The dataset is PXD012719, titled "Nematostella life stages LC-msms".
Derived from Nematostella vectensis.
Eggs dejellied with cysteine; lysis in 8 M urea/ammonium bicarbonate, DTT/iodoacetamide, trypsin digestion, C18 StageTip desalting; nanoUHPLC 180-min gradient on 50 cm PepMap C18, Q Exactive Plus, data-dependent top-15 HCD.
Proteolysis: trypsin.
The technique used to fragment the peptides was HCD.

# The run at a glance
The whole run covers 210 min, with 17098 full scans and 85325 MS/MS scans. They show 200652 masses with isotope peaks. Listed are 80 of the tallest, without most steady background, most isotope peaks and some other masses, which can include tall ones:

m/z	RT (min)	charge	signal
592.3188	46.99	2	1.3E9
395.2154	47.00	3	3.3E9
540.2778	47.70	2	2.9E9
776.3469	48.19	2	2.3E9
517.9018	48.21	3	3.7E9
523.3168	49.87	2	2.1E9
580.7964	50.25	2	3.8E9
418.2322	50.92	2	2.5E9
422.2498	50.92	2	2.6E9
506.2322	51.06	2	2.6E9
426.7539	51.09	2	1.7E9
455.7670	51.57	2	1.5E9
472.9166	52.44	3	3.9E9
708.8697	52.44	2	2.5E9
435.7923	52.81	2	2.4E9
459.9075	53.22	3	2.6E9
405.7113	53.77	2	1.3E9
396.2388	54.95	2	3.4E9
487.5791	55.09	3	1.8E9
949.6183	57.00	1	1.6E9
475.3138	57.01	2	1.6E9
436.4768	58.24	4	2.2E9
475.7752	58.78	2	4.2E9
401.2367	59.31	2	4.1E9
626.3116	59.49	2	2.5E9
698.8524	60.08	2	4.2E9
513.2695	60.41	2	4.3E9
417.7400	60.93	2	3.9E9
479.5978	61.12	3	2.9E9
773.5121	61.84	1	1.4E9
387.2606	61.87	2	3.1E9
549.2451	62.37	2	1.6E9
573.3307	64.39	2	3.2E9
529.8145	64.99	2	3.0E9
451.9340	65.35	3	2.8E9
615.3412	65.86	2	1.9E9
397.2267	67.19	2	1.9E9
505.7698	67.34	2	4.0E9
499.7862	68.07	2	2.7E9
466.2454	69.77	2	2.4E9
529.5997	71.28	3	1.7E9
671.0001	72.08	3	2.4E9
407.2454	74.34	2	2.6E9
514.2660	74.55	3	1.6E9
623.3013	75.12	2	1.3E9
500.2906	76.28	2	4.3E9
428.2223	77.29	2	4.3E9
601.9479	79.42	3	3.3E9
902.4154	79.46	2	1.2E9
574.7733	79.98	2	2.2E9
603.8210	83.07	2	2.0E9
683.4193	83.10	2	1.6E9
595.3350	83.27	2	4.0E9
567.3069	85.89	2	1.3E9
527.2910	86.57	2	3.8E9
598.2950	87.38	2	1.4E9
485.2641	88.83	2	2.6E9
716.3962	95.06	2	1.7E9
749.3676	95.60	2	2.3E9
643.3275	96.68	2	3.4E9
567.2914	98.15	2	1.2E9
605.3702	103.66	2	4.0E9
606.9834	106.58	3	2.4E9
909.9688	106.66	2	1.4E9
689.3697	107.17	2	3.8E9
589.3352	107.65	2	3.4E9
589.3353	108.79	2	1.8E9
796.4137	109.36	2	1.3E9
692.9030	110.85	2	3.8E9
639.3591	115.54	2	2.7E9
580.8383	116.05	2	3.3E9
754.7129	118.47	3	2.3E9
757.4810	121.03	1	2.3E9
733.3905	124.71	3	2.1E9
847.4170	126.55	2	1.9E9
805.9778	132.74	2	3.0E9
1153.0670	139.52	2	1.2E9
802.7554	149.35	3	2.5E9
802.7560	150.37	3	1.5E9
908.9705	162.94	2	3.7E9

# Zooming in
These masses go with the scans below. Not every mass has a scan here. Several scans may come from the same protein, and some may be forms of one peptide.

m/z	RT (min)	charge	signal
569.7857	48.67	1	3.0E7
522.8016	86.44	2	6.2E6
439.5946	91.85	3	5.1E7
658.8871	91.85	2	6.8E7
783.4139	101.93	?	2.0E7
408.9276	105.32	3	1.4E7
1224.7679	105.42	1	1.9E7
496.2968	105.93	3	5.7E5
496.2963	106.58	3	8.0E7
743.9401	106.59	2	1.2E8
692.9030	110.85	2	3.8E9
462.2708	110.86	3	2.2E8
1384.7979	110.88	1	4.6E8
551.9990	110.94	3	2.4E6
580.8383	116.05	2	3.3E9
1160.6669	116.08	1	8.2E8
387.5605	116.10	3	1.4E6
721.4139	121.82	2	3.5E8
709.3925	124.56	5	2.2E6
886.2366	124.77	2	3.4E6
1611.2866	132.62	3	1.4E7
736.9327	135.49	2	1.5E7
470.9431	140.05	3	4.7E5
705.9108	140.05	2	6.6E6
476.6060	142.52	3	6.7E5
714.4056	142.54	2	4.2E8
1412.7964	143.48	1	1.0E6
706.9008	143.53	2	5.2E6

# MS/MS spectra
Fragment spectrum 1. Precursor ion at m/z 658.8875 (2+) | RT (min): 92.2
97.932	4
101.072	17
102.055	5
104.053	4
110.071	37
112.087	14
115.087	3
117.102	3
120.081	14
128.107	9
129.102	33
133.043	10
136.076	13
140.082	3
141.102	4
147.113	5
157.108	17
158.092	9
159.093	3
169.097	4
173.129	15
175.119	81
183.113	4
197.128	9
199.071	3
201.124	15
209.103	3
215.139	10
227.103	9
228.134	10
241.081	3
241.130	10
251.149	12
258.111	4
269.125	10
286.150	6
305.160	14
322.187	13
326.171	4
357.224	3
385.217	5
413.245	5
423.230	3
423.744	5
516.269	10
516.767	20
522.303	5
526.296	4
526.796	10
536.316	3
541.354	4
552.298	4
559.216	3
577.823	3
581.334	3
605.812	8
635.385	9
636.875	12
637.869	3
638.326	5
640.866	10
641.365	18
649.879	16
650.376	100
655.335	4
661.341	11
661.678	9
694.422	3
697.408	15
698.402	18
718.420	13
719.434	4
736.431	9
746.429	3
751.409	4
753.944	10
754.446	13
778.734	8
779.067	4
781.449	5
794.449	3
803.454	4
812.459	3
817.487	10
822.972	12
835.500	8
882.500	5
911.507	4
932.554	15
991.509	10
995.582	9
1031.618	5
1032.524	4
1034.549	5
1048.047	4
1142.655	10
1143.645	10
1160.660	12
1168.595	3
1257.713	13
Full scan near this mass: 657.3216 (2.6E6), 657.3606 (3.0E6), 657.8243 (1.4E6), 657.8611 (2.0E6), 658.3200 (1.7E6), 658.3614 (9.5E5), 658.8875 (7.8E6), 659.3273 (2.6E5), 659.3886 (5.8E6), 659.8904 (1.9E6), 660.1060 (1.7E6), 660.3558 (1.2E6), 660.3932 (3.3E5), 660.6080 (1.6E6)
Match: REVPVLSTLFR, probability 99%
Protein: Vitellogenin (NEMVEDRAFT_v1g205229, A7S177)
Marked peaks: [(650.38, "precursor-NH3²⁺"), (175.12, "y1"), (157.11, "y1-H2O"), (649.88, "precursor-H2O²⁺"), (932.55, "y8"), (120.08, "Imm-F"), (112.09, "Imm-R-NH3"), (305.16, "y2-NH3"), (322.19, "y2"), (718.42, "y6-H2O"), (1160.66, "y10"), (1143.65, "y10-NH3"), (269.13, "b2-NH3"), (817.49, "y7-H2O"), (1142.66, "b10"), (995.58, "b9"), (736.43, "y6"), (158.09, "y1-NH3"), (835.50, "y7"), (286.15, "b2"), (385.22, "b3"), (1031.62, "y9"), (882.50, "b8"), (781.45, "b7"), (102.06, "Imm-E"), (326.17, "int(EVP)"), (536.32, "y4"), (581.33, "b5"), (357.22, "a3"), (694.42, "b6")]

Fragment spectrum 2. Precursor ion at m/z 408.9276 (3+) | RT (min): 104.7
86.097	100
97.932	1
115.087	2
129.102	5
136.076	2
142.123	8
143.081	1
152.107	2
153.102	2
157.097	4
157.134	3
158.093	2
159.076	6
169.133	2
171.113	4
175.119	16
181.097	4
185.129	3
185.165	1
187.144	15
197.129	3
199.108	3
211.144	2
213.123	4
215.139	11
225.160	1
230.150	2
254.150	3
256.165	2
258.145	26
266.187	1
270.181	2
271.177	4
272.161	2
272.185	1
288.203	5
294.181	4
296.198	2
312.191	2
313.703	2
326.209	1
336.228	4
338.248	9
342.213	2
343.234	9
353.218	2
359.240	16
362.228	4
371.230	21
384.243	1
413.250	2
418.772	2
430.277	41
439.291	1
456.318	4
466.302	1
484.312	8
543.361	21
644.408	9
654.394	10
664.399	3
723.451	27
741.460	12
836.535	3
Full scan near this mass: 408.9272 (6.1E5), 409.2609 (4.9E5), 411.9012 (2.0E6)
Match: ITGVLPTLAALR, probability 99%
Protein: Vitellogenin (NEMVEDRAFT_v1g205229, A7S177)
Marked peaks: [(86.10, "Imm-L/I"), (430.28, "y4"), (723.45, "y7-H2O"), (258.15, "int(TGV)"), (371.23, "b4"), (543.36, "y5"), (359.24, "y3"), (175.12, "y1"), (187.14, "a2"), (741.46, "y7"), (215.14, "b2"), (644.41, "y6"), (343.23, "a4"), (484.31, "b5"), (159.08, "int(TG)"), (129.10, "int(GV-CO)"), (288.20, "y2"), (294.18, "int(LPT-H2O)"), (181.10, "int(PT-H2O)"), (271.18, "y2-NH3"), (456.32, "a5"), (157.10, "int(GV)"), (171.11, "int(PT-CO)"), (362.23, "y7-H2O²⁺"), (157.13, "int(LA-CO)"), (836.54, "y8-H2O"), (664.40, "b7-H2O"), (199.11, "int(PT)"), (185.13, "int(LA)"), (197.13, "b2-H2O"), (254.15, "b3-H2O"), (115.09, "int(AA-CO)"), (413.25, "y4-NH3"), (418.77, "y8-H2O²⁺"), (312.19, "int(LPT)"), (158.09, "y1-NH3"), (272.16, "b3"), (270.18, "int(GVL)"), (353.22, "b4-H2O"), (313.70, "y6-H2O²⁺"), (211.14, "int(LP)"), (342.21, "y3-NH3"), (256.17, "int(LAA)"), (143.08, "int(AA)"), (466.30, "b5-H2O"), (272.19, "y5²⁺")]

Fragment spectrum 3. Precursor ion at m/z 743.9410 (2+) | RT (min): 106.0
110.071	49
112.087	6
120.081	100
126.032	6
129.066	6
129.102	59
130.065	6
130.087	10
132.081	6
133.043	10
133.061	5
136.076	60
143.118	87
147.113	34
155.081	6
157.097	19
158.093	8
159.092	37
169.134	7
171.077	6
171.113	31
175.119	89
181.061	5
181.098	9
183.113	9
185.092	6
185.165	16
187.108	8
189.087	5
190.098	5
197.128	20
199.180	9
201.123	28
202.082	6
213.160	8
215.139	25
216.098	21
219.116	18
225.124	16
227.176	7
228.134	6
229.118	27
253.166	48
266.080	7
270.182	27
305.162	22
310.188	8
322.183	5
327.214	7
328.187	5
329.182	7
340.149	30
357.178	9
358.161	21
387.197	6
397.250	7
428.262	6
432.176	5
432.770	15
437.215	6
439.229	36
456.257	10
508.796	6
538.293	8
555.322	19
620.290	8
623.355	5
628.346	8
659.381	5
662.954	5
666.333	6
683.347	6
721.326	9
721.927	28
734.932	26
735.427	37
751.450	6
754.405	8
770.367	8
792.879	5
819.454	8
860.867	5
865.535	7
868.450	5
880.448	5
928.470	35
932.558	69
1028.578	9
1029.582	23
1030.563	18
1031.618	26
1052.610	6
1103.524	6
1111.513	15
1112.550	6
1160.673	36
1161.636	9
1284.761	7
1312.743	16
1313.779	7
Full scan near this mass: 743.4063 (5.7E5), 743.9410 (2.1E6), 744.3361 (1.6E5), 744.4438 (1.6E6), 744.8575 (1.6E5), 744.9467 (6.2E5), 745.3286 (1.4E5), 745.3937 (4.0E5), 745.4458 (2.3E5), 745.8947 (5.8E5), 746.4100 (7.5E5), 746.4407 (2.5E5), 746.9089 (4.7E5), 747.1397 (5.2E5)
Against scan 1, this peptide measures about 170.11 Da heavier. Shared peaks include that scan's y1, y2, y8, y9 and y10. Moved by the same mass: that scan's b2 to 456.26 (b3 here), b3 to 555.32 (b4 here), b5 to 751.45 (b6 here), b8 to 1052.61 (b9 here), b10 to 1312.74 (b11 here).
Match: [Carbamidomethyl]-LREVPVLSTLFR, probability 85%
Protein: Vitellogenin (NEMVEDRAFT_v1g205229, A7S177)
Marked peaks: [(120.08, "Imm-F"), (175.12, "y1"), (143.12, "a1"), (932.56, "y8"), (735.43, "precursor-NH3²⁺"), (1160.67, "y10"), (439.23, "b3-NH3"), (171.11, "b1"), (1031.62, "y9"), (734.93, "precursor-H2O²⁺"), (305.16, "y2-NH3"), (555.32, "b4"), (1312.74, "b11"), (432.77, "b7²⁺"), (456.26, "b3"), (310.19, "b2-NH3"), (158.09, "y1-NH3"), (538.29, "b4-NH3"), (1284.76, "a11"), (327.21, "b2"), (428.26, "a3"), (1052.61, "b9"), (751.45, "b6"), (112.09, "Imm-R-NH3"), (322.18, "y2"), (623.36, "y5")]

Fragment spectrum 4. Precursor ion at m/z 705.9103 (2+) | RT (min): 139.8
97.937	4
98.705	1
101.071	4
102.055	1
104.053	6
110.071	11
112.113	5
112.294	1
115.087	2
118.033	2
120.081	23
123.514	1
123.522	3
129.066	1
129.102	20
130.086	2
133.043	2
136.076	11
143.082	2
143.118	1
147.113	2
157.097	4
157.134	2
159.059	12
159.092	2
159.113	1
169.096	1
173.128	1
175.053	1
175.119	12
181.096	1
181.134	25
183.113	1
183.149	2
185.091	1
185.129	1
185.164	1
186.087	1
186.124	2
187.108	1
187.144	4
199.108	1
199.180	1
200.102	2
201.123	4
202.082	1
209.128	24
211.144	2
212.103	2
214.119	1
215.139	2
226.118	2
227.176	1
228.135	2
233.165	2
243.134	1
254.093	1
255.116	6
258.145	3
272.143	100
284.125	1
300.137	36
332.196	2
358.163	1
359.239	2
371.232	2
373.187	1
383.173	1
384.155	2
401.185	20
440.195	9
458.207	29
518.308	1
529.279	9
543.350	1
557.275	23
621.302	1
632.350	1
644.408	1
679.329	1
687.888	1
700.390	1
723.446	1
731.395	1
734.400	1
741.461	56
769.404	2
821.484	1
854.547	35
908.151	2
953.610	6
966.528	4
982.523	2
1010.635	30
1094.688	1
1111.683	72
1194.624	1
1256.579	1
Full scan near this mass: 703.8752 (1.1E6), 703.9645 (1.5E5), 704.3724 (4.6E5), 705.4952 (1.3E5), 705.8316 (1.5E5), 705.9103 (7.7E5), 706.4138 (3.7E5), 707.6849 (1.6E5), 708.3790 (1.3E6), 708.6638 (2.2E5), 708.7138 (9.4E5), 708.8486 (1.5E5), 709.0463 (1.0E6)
Compared with scan 2, the neutral mass is about 186.05 Da heavier. Shared peaks include that scan's y1, y3, y6 and y7. Shifted by that mass: that scan's b2 to 401.19 (b3 here), b3 to 458.21 (b4 here), b4 to 557.28 (b5 here).
Match: [Delta:H(2)C(2)]-C[Carbamidomethyl]ITGVLPTLAALR, probability 90%
Protein: Vitellogenin (NEMVEDRAFT_v1g205229, A7S177)
Marked peaks: [(272.14, "a2"), (1111.68, "y11"), (741.46, "y7"), (300.14, "b2"), (854.55, "y8"), (1010.64, "y10"), (458.21, "b4"), (557.28, "b5"), (129.10, "int(GV-CO)"), (401.19, "b3"), (175.12, "y1"), (159.06, "a1"), (529.28, "a5"), (440.20, "b4-H2O"), (953.61, "y9"), (187.14, "int(IT-CO)"), (157.10, "int(GV)"), (258.15, "int(TGV)"), (211.14, "int(LP)"), (215.14, "int(IT)"), (133.04, "Imm-C(cam)"), (157.13, "int(LA-CO)"), (143.08, "int(AA)"), (359.24, "y3"), (115.09, "int(AA-CO)"), (183.15, "int(LP-CO)"), (371.23, "y7²⁺"), (199.11, "int(PT)"), (185.13, "int(LA)"), (723.45, "y7-H2O"), (383.17, "b3-H2O"), (644.41, "y6"), (181.10, "int(PT-H2O)"), (373.19, "a3")]

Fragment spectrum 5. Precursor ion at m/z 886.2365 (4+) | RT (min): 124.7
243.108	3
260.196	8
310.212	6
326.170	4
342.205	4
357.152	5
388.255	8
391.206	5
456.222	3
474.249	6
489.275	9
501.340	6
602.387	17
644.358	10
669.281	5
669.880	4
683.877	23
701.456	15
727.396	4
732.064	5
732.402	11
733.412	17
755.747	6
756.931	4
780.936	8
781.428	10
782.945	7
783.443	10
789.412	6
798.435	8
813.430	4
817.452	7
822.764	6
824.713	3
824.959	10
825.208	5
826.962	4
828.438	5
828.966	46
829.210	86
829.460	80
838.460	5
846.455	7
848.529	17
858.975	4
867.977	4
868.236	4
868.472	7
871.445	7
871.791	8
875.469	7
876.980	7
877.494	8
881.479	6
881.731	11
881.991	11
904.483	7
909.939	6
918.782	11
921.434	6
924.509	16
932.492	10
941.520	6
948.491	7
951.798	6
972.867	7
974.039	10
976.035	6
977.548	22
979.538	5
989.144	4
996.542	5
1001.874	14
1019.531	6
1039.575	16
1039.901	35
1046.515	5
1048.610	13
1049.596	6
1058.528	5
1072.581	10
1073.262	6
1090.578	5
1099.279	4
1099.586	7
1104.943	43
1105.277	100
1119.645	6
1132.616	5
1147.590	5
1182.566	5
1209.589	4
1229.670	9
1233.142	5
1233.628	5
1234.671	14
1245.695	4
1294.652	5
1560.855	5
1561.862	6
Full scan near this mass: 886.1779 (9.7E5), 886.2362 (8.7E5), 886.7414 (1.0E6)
Match: EVPVLSTLFRSEVHVVSTPTKDAAEFVTIQLK selected as M+1, probability 99%
Protein: Vitellogenin (NEMVEDRAFT_v1g205229, A7S177)
Marked peaks: [(1105.28, "y30³⁺ 13C"), (1104.94, "y30³⁺"), (848.53, "y7"), (602.39, "y5"), (1039.58, "b19²⁺"), (924.51, "y17²⁺"), (701.46, "y6"), (1234.67, "y11"), (1001.87, "y27³⁺"), (1048.61, "y9"), (881.73, "precursor-NH3⁴⁺"), (732.40, "y13²⁺"), (974.04, "y18²⁺"), (1072.58, "y29³⁺"), (1229.67, "b11"), (780.94, "y14²⁺"), (388.26, "y3"), (260.20, "y2"), (972.87, "y26³⁺"), (881.48, "precursor-H2O⁴⁺"), (1119.65, "y10"), (310.21, "int(PVL)"), (789.41, "b14-NH3²⁺"), (1561.86, "y14 13C"), (501.34, "y4"), (1560.86, "y14"), (391.21, "int(FRS)"), (838.46, "b15-H2O²⁺"), (326.17, "b3")]

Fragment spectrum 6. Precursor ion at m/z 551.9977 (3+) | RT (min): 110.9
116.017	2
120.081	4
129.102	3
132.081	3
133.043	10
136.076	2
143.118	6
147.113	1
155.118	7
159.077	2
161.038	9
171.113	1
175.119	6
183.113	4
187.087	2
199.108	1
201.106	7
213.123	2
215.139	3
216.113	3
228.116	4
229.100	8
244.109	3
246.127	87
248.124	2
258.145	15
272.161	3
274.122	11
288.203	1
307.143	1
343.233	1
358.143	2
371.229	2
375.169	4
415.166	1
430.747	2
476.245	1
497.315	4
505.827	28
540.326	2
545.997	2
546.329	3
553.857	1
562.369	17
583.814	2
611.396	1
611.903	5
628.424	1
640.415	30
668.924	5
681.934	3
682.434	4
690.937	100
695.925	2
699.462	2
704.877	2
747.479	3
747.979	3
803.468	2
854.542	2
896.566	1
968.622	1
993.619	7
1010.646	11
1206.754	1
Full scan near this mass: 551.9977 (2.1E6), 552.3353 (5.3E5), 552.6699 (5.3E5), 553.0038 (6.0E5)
Match: C[Carbamidomethyl]ITGVLPTLAALRLR, probability 99%
Protein: Vitellogenin (NEMVEDRAFT_v1g205229, A7S177)
Marked peaks: [(690.94, "y13²⁺"), (246.13, "a2"), (640.42, "y12²⁺"), (505.83, "y9²⁺"), (562.37, "y10²⁺"), (258.15, "int(TGV)"), (274.12, "b2"), (1010.65, "y9"), (133.04, "a1"), (993.62, "y9-NH3"), (175.12, "y1"), (611.90, "y11²⁺"), (375.17, "b3"), (682.43, "y6-NH3"), (497.32, "y9-NH3²⁺"), (215.14, "int(IT)"), (747.98, "y14²⁺ 13C"), (546.33, "precursor-NH3³⁺"), (681.93, "y13-H2O²⁺"), (747.48, "y14²⁺"), (272.16, "int(ITG)"), (699.46, "y6"), (159.08, "int(TG)"), (371.23, "int(ITGV)"), (546.00, "precursor-H2O³⁺"), (628.42, "y5"), (199.11, "int(PT)"), (171.11, "int(PT-CO)"), (553.86, "y10-NH3²⁺"), (611.40, "y5-NH3"), (288.20, "y2"), (896.57, "y8-NH3")]

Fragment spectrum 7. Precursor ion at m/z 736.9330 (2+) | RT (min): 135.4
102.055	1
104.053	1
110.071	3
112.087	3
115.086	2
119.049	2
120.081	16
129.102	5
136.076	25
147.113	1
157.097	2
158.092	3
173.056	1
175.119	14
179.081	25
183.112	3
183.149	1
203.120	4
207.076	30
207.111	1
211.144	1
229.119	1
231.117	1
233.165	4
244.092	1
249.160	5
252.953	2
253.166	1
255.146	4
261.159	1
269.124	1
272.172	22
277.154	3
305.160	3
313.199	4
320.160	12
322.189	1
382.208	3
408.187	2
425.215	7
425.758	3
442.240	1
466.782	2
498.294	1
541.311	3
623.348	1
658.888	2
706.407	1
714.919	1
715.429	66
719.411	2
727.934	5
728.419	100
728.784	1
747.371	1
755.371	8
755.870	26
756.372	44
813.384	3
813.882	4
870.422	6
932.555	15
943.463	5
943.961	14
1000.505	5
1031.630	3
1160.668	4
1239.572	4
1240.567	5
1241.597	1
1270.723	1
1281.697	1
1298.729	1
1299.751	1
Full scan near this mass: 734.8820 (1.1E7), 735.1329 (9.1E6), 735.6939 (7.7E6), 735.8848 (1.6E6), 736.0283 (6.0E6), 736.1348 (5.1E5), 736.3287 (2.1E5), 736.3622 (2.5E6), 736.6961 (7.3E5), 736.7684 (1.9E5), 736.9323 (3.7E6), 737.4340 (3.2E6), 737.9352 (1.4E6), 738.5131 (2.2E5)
Compared with scan 3, the neutral mass is about 14.02 Da lighter. The peaks in common include scan 3's y1, y2, y5, y8, y9 and y10. Shifted by that mass, divided by the ion's charge: that scan's b1 to 157.10, b2 to 313.20, b3 to 442.24, b4 to 541.31, b7²⁺ to 425.76.
Match: [Carbamyl]-LREVPVLSTLFR, probability 85%
Protein: Vitellogenin (NEMVEDRAFT_v1g205229, A7S177)
Marked peaks: [(728.42, "precursor-NH3²⁺"), (120.08, "Imm-F"), (932.56, "y8"), (175.12, "y1"), (425.22, "b3-NH3"), (727.93, "precursor-H2O²⁺"), (129.10, "a1"), (1160.67, "y10"), (313.20, "b2"), (305.16, "y2-NH3"), (112.09, "Imm-R-NH3"), (1031.63, "y9"), (541.31, "b4"), (425.76, "b7²⁺"), (158.09, "y1-NH3"), (658.89, "y11²⁺"), (157.10, "b1"), (719.41, "b6-H2O"), (466.78, "y8²⁺"), (102.06, "Imm-E"), (498.29, "int(PVLST)"), (623.35, "y5"), (442.24, "b3"), (322.19, "y2"), (1299.75, "y11-NH3")]

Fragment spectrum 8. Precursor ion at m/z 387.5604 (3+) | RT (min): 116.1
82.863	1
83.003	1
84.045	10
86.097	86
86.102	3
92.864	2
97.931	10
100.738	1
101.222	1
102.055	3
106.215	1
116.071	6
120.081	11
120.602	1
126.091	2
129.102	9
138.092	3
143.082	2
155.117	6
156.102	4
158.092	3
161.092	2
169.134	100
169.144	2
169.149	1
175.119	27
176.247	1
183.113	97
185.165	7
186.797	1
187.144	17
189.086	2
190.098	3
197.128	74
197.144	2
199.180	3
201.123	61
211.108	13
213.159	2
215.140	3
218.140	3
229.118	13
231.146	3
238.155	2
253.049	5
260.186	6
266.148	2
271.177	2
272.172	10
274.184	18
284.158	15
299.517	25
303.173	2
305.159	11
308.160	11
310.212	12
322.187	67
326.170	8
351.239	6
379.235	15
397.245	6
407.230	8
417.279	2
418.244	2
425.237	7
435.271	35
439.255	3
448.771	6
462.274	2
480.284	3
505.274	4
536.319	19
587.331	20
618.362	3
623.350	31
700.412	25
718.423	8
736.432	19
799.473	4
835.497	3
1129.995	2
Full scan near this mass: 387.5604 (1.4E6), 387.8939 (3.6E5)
Against scan 1, this peptide measures about 156.10 Da lighter. The peaks in common include scan 1's y1, y2, y4, y6 and y7. Shifted by that mass: that scan's b3 to 229.12 (b2 here), b5 to 425.24 (b4 here).
Match: EVPVLSTLFR, probability 99%
Protein: Vitellogenin (NEMVEDRAFT_v1g205229, A7S177)
Marked peaks: [(169.13, "int(VP-CO)"), (86.10, "Imm-L/I"), (197.13, "int(VP)"), (322.19, "y2"), (201.12, "a2"), (435.27, "y3"), (623.35, "y5"), (175.12, "y1"), (736.43, "y6"), (536.32, "y4"), (187.14, "int(TL-CO)"), (229.12, "b2"), (211.11, "b2-H2O"), (310.21, "int(PVL)"), (305.16, "y2-NH3"), (308.16, "b3-H2O"), (120.08, "Imm-F"), (84.05, "Imm-E-H2O"), (407.23, "b4-H2O"), (718.42, "y6-H2O"), (326.17, "b3"), (425.24, "b4"), (185.17, "int(VL-CO)"), (397.25, "a4"), (102.06, "a1"), (835.50, "y7"), (215.14, "int(TL)"), (218.14, "y3²⁺"), (158.09, "y1-NH3"), (189.09, "int(ST)"), (418.24, "y3-NH3"), (213.16, "int(VL)"), (303.17, "y5-H2O²⁺"), (161.09, "int(ST-CO)")]

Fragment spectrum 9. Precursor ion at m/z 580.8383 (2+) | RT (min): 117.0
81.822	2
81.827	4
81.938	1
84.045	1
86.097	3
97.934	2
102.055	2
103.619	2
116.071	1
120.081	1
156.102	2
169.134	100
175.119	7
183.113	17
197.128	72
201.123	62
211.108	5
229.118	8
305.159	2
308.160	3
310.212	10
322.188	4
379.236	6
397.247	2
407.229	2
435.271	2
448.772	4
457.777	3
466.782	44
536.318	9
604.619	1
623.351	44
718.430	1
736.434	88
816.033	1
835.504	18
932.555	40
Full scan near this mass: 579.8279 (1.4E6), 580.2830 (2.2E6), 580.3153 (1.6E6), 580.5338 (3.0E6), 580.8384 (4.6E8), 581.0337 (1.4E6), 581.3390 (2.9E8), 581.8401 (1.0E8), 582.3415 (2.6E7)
The same neutral mass as scan 8, in a different charge state. Shared peaks include scan 8's b2, y1, y2, y3, y4, y5, y6 and y7.
Match: EVPVLSTLFR, probability 99%
Protein: Vitellogenin (NEMVEDRAFT_v1g205229, A7S177)
Marked peaks: [(169.13, "int(VP-CO)"), (736.43, "y6"), (197.13, "int(VP)"), (201.12, "a2"), (466.78, "y8²⁺"), (623.35, "y5"), (932.56, "y8"), (835.50, "y7"), (310.21, "int(PVL)"), (536.32, "y4"), (229.12, "b2"), (175.12, "y1"), (211.11, "b2-H2O"), (322.19, "y2"), (308.16, "b3-H2O"), (457.78, "y8-H2O²⁺"), (86.10, "Imm-L/I"), (397.25, "int(PVLS)"), (407.23, "b4-H2O"), (305.16, "y2-NH3"), (435.27, "y3"), (102.06, "a1"), (84.05, "Imm-E-H2O"), (120.08, "Imm-F"), (718.43, "y6-H2O")]

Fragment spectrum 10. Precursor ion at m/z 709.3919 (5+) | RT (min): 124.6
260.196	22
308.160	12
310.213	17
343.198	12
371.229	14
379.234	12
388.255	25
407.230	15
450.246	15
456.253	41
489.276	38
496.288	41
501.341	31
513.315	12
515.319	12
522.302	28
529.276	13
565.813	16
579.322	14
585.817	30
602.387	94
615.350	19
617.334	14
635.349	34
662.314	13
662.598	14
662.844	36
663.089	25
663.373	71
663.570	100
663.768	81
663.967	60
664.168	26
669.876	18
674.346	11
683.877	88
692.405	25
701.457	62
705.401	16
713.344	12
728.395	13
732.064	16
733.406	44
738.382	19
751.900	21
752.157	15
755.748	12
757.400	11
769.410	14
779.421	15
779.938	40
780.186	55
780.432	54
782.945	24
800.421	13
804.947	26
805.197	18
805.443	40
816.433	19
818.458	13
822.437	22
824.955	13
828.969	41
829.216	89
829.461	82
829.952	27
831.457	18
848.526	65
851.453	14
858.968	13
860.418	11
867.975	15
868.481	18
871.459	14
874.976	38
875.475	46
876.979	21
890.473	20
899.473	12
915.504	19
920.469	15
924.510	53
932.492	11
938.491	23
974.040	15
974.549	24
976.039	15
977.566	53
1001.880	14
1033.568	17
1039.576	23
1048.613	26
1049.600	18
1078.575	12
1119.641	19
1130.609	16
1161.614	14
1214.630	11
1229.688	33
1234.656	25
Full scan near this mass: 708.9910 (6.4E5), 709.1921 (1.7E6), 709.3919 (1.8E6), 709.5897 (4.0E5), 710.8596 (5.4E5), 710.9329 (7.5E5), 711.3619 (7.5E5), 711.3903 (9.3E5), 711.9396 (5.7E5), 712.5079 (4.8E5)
Match: EVPVLSTLFRSEVHVVSTPTKDAAEFVTIQLK selected as M+2, probability 99%
Protein: Vitellogenin (NEMVEDRAFT_v1g205229, A7S177)
Marked peaks: [(663.57, "y30⁵⁺ 13C"), (602.39, "y5"), (663.77, "y30⁵⁺ 13C2"), (663.37, "y30⁵⁺"), (848.53, "y7"), (701.46, "y6"), (663.97, "y30⁵⁺ 13C3"), (924.51, "y17²⁺"), (977.57, "y8"), (875.48, "y16²⁺ 13C"), (874.98, "y16²⁺"), (1229.69, "b11"), (501.34, "y4"), (1048.61, "y9"), (1234.66, "y11"), (388.26, "y3"), (974.55, "y18²⁺ 13C"), (1039.58, "b19²⁺"), (260.20, "y2"), (615.35, "b11²⁺"), (1119.64, "y10"), (915.50, "y17-H2O²⁺"), (831.46, "y15²⁺"), (310.21, "int(PVL)"), (1033.57, "y19-H2O²⁺"), (705.40, "precursor-H2O⁵⁺"), (974.04, "y18²⁺"), (407.23, "b4-H2O"), (371.23, "y3-NH3"), (1001.88, "y27³⁺"), (800.42, "y22³⁺"), (308.16, "b3-H2O"), (343.20, "int(TIQ)")]

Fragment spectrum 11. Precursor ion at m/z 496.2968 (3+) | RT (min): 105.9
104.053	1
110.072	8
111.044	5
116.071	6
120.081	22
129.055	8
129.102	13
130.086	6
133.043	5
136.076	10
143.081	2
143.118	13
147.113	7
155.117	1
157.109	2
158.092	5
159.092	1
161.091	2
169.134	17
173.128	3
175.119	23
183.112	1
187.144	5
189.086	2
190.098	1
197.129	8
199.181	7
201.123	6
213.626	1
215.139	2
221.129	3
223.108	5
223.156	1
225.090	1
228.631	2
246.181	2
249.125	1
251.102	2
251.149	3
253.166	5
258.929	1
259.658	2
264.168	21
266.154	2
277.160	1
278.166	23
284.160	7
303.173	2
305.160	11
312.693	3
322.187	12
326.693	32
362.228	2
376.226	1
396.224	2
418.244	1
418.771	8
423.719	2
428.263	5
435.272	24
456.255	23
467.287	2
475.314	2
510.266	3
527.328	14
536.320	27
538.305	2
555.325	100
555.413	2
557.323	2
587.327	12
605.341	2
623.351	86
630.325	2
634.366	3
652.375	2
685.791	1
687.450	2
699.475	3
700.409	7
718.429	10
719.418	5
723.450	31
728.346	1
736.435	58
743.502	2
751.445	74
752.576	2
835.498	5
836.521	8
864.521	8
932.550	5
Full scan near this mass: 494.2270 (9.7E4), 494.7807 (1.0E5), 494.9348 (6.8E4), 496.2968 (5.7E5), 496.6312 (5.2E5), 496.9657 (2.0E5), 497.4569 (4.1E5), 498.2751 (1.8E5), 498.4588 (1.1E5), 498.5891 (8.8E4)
The same neutral mass as scan 3, at another charge and at about the same time. Recurring here: that scan's b3, b4, b6, y1, y2, y5 and y8.
Match: [Carbamidomethyl]-LREVPVLSTLFR, probability 55%; LRE[Carbamidomethyl]VPVLSTLFR, probability 20%
Protein: Vitellogenin (NEMVEDRAFT_v1g205229, A7S177), if the peptide is right
Marked peaks, assuming the first: [(555.33, "b4"), (623.35, "y5"), (751.45, "b6"), (736.44, "y6"), (326.69, "b5²⁺"), (723.45, "a6"), (536.32, "y4"), (435.27, "y3"), (278.17, "b4²⁺"), (175.12, "y1"), (456.26, "b3"), (120.08, "Imm-F"), (169.13, "int(VP-CO)"), (527.33, "a4"), (143.12, "a1"), (322.19, "y2"), (305.16, "y2-NH3"), (718.43, "y6-H2O"), (197.13, "int(VP)"), (864.52, "b7"), (201.12, "int(LS)"), (187.14, "int(TL-CO)"), (932.55, "y8"), (835.50, "y7"), (428.26, "a3"), (158.09, "y1-NH3"), (634.37, "b5-H2O"), (173.13, "int(LS-CO)"), (303.17, "y5-H2O²⁺"), (605.34, "y5-H2O"), (161.09, "int(ST-CO)"), (652.38, "b5"), (228.63, "b3²⁺"), (259.66, "y4-H2O²⁺"), (157.11, "y1-H2O"), (215.14, "int(TL)"), (189.09, "int(ST)"), (418.24, "y3-NH3"), (183.11, "int(LS-H2O)"), (376.23, "b6²⁺")]

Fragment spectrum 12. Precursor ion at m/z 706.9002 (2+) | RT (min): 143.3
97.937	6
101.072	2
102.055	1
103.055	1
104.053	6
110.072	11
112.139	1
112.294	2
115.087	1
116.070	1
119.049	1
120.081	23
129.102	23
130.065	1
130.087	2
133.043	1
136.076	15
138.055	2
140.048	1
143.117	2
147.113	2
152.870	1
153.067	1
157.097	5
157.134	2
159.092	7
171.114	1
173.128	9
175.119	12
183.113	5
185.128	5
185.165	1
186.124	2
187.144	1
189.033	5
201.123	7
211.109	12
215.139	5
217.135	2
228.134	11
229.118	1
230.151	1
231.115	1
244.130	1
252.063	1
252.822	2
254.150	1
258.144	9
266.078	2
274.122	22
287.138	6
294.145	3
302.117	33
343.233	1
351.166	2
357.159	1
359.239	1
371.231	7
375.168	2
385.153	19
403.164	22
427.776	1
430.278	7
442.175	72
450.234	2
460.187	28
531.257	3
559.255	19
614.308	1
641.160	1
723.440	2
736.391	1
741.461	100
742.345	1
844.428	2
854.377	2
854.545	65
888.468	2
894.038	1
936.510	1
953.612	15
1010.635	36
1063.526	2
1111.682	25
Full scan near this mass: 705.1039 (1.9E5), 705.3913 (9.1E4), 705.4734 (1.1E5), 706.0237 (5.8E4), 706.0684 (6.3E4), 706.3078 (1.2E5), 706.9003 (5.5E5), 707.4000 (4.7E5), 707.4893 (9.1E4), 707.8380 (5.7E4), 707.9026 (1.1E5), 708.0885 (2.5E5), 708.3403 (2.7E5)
Relative to scan 4, this peptide measures about 1.98 Da heavier. The peaks in common include that scan's y1, y3, y7, y7²⁺, y8, y9, y10 and y11. Shifted by that mass: scan 4's b2 to 302.12, b3 to 403.16, b4 to 460.19, b5 to 559.26.
Match: [Formyl]-C[Carbamidomethyl]ITGVLPTLAALR, probability 90%
Protein: Vitellogenin (NEMVEDRAFT_v1g205229, A7S177)
Marked peaks: [(741.46, "y7"), (442.18, "b4-H2O"), (854.55, "y8"), (1010.64, "y10"), (302.12, "b2"), (460.19, "b4"), (1111.68, "y11"), (129.10, "int(GV-CO)"), (274.12, "a2"), (403.16, "b3"), (385.15, "b3-H2O"), (559.26, "b5"), (953.61, "y9"), (175.12, "y1"), (258.14, "int(TGV)"), (371.23, "y7²⁺"), (430.28, "y4"), (215.14, "int(IT)"), (189.03, "b1"), (185.13, "int(LA)"), (157.10, "int(GV)"), (531.26, "a5"), (157.13, "int(LA-CO)"), (375.17, "a3"), (359.24, "y3"), (427.78, "y8²⁺"), (187.14, "int(IT-CO)"), (133.04, "Imm-C(cam)")]

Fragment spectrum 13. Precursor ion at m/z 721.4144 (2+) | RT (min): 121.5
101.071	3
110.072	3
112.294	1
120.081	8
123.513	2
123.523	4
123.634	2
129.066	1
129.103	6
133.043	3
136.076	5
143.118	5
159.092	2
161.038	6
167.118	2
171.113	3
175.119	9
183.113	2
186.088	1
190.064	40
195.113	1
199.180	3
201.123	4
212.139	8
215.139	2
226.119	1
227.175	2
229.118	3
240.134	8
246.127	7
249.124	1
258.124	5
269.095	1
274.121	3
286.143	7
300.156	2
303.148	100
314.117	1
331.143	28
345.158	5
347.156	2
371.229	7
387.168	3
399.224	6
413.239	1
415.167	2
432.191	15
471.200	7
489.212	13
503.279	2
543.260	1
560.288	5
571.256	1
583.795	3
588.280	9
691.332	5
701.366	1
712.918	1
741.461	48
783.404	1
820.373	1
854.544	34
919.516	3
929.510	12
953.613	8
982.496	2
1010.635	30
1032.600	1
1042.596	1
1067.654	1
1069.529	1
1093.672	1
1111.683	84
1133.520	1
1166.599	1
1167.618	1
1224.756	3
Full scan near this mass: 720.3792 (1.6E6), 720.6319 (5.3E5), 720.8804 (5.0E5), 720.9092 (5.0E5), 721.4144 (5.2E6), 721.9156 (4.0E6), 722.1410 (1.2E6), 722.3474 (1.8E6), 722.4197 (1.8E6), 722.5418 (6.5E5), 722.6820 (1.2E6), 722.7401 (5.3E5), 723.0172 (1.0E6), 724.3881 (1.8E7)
Compared with scan 12, this peptide measures about 29.03 Da heavier. Shared peaks include scan 12's y1, y7, y8, y9, y10 and y11. Moved by the same mass: that scan's b2 to 331.14, b3 to 432.19, b4 to 489.21, b5 to 588.28.
Match: [Carbamidomethyl]-C[Carbamidomethyl]ITGVLPTLAALR, probability 60%
Protein: Vitellogenin (NEMVEDRAFT_v1g205229, A7S177), if the peptide is right
Marked peaks: [(303.15, "a2"), (1111.68, "y11"), (741.46, "y7"), (190.06, "a1"), (854.54, "y8"), (1010.64, "y10"), (331.14, "b2"), (432.19, "b3"), (489.21, "b4"), (588.28, "b5"), (175.12, "y1"), (953.61, "y9"), (471.20, "b4-H2O"), (371.23, "int(ITGV)"), (560.29, "a5"), (1224.76, "y12"), (133.04, "Imm-C(cam)"), (215.14, "int(IT)"), (701.37, "b6"), (1093.67, "y11-H2O")]

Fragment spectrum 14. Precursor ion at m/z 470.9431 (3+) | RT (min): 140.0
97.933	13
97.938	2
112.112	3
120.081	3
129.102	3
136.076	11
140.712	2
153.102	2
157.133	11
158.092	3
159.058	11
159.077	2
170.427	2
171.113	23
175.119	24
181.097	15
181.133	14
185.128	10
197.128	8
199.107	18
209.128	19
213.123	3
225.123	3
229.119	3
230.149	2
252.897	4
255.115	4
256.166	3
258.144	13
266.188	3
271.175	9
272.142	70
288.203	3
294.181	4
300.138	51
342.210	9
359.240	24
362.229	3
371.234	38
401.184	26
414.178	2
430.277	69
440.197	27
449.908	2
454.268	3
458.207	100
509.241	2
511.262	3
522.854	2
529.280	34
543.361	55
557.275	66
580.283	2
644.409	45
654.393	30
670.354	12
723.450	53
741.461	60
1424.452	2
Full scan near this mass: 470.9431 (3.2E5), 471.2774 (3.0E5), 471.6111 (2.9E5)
Same neutral mass as scan 4, at another charge and at about the same time. Shared peaks include scan 4's b3, b4, b5, y1, y3, y6, y7 and y7²⁺.
Match: [Delta:H(2)C(2)]-C[Carbamidomethyl]ITGVLPTLAALR, probability 90%
Protein: Vitellogenin (NEMVEDRAFT_v1g205229, A7S177)
Marked peaks: [(458.21, "b4"), (272.14, "a2"), (430.28, "y4"), (557.28, "b5"), (741.46, "y7"), (543.36, "y5"), (723.45, "y7-H2O"), (300.14, "b2"), (644.41, "y6"), (371.23, "y7²⁺"), (529.28, "a5"), (440.20, "b4-H2O"), (401.18, "b3"), (175.12, "y1"), (359.24, "y3"), (171.11, "int(PT-CO)"), (199.11, "int(PT)"), (181.10, "int(PT-H2O)"), (258.14, "int(TGV)"), (670.35, "b6"), (159.06, "a1"), (157.13, "int(LA-CO)"), (185.13, "int(LA)"), (271.18, "y2-NH3"), (342.21, "y3-NH3"), (158.09, "y1-NH3"), (288.20, "y2"), (256.17, "int(LAA)"), (362.23, "y7-H2O²⁺"), (454.27, "int(PTLAA)"), (159.08, "int(TG)")]

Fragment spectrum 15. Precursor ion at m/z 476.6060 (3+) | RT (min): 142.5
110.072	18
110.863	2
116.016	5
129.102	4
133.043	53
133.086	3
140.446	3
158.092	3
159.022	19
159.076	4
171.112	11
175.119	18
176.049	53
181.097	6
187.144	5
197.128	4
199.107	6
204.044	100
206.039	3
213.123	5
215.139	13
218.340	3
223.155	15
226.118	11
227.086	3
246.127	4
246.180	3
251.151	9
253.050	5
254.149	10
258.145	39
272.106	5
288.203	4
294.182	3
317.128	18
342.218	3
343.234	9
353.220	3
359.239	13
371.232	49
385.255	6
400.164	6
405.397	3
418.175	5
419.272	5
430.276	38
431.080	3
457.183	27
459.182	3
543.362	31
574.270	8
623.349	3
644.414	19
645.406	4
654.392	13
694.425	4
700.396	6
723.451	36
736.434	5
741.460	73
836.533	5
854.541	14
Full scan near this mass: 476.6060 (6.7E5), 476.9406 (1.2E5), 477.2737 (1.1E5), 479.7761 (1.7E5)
Compared with scan 12, the neutral mass is about 15.01 Da heavier. Recurring here: that scan's y1, y3, y4, y7, y7²⁺ and y8. Shifted by that mass: scan 12's b1 to 204.04, b2 to 317.13, b3 to 418.18, b5 to 574.27.
Match: [Carbamyl]-C[Carbamidomethyl]ITGVLPTLAALR, probability 90%
Protein: Vitellogenin (NEMVEDRAFT_v1g205229, A7S177)
Marked peaks: [(204.04, "b1"), (741.46, "y7"), (133.04, "Imm-C(cam)"), (176.05, "a1"), (371.23, "y7²⁺"), (258.15, "int(TGV)"), (430.28, "y4"), (723.45, "y7-H2O"), (543.36, "y5"), (457.18, "b4-H2O"), (644.41, "y6"), (317.13, "b2"), (175.12, "y1"), (854.54, "y8"), (215.14, "int(IT)"), (359.24, "y3"), (171.11, "int(PT-CO)"), (574.27, "b5"), (199.11, "int(PT)"), (400.16, "b3-H2O"), (181.10, "int(PT-H2O)"), (418.18, "b3"), (187.14, "int(IT-CO)"), (836.53, "y8-H2O"), (159.08, "int(TG)"), (288.20, "y2"), (197.13, "int(IT-H2O)"), (158.09, "y1-NH3")]

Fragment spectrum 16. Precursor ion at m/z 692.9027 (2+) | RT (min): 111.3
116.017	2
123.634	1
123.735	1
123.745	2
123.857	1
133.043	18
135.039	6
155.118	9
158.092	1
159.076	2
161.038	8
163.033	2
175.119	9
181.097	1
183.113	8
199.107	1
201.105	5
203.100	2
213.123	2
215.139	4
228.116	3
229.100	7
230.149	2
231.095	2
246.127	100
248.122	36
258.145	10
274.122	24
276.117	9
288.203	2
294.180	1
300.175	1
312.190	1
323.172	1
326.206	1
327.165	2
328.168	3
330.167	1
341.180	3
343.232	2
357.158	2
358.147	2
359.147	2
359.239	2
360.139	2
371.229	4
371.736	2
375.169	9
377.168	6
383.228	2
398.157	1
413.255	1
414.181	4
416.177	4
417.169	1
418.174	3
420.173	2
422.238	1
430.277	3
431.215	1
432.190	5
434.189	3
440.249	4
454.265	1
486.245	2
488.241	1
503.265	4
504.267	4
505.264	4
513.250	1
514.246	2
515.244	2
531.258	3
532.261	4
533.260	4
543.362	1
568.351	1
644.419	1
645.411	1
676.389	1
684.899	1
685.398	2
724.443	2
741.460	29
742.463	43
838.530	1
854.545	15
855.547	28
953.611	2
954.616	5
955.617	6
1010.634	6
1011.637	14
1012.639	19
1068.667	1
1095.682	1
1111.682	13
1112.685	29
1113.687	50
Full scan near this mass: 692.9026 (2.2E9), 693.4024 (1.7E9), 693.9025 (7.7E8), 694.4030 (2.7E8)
Compared with scan 4, the neutral mass is about 26.02 Da lighter. Shared peaks include scan 4's y1, y3, y7, y8, y9, y10 and y11. Shifted by that mass: scan 4's b2 to 274.12, b3 to 375.17, b4 to 432.19, b5 to 531.26.
Match: C[Carbamidomethyl]ITGVLPTLAALR, probability 99%
Protein: Vitellogenin (NEMVEDRAFT_v1g205229, A7S177)
Marked peaks: [(246.13, "a2"), (741.46, "y7"), (274.12, "b2"), (133.04, "a1"), (854.55, "y8"), (1111.68, "y11"), (258.15, "int(TGV)"), (175.12, "y1"), (375.17, "b3"), (1010.63, "y10"), (432.19, "b4"), (503.27, "a5"), (414.18, "b4-H2O"), (371.23, "int(ITGV)"), (531.26, "b5"), (430.28, "y4"), (357.16, "b3-H2O"), (953.61, "y9"), (359.24, "y3"), (383.23, "int(PTLA)"), (288.20, "y2"), (513.25, "b5-H2O"), (454.27, "int(PTLAA)"), (294.18, "int(LPT-H2O)"), (312.19, "int(LPT)"), (158.09, "y1-NH3"), (543.36, "y5")]

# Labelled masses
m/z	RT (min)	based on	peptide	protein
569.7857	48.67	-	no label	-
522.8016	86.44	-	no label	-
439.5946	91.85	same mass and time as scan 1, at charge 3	REVPVLSTLFR	Vitellogenin (A7S177)
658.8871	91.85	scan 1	REVPVLSTLFR	Vitellogenin (A7S177)
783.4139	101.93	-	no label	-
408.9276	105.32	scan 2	ITGVLPTLAALR	Vitellogenin (A7S177)
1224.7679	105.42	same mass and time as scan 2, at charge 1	ITGVLPTLAALR	Vitellogenin (A7S177)
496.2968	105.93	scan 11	[Carbamidomethyl]-LREVPVLSTLFR (uncertain)	Vitellogenin (A7S177), if the peptide is right
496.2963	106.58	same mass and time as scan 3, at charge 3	[Carbamidomethyl]-LREVPVLSTLFR	Vitellogenin (A7S177)
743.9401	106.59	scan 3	[Carbamidomethyl]-LREVPVLSTLFR	Vitellogenin (A7S177)
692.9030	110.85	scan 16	C[Carbamidomethyl]ITGVLPTLAALR	Vitellogenin (A7S177)
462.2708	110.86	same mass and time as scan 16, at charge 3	C[Carbamidomethyl]ITGVLPTLAALR	Vitellogenin (A7S177)
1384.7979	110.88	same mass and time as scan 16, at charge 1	C[Carbamidomethyl]ITGVLPTLAALR	Vitellogenin (A7S177)
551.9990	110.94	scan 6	C[Carbamidomethyl]ITGVLPTLAALRLR	Vitellogenin (A7S177)
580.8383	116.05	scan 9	EVPVLSTLFR	Vitellogenin (A7S177)
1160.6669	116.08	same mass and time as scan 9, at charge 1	EVPVLSTLFR	Vitellogenin (A7S177)
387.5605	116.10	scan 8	EVPVLSTLFR	Vitellogenin (A7S177)
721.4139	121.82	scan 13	[Carbamidomethyl]-C[Carbamidomethyl]ITGVLPTLAALR (uncertain)	Vitellogenin (A7S177), if the peptide is right
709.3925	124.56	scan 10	EVPVLSTLFRSEVHVVSTPTKDAAEFVTIQLK selected as M+2	Vitellogenin (A7S177)
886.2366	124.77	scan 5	EVPVLSTLFRSEVHVVSTPTKDAAEFVTIQLK selected as M+1	Vitellogenin (A7S177)
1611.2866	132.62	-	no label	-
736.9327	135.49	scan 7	[Carbamyl]-LREVPVLSTLFR	Vitellogenin (A7S177)
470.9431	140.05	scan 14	[Delta:H(2)C(2)]-C[Carbamidomethyl]ITGVLPTLAALR	Vitellogenin (A7S177)
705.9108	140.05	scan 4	[Delta:H(2)C(2)]-C[Carbamidomethyl]ITGVLPTLAALR	Vitellogenin (A7S177)
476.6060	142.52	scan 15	[Carbamyl]-C[Carbamidomethyl]ITGVLPTLAALR	Vitellogenin (A7S177)
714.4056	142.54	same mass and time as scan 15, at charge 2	[Carbamyl]-C[Carbamidomethyl]ITGVLPTLAALR	Vitellogenin (A7S177)
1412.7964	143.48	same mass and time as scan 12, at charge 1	[Formyl]-C[Carbamidomethyl]ITGVLPTLAALR	Vitellogenin (A7S177)
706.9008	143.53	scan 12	[Formyl]-C[Carbamidomethyl]ITGVLPTLAALR	Vitellogenin (A7S177)

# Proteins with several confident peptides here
- Scans 1, 2, 3, 4, 5, 6, 7, 8, 9, 10, 12, 14, 15 and 16: 7 peptides of Vitellogenin (NEMVEDRAFT_v1g205229, A7S177). These scans cover residues 1079-1125 of its 1488 residues. Scans 11 and 13 may belong here too.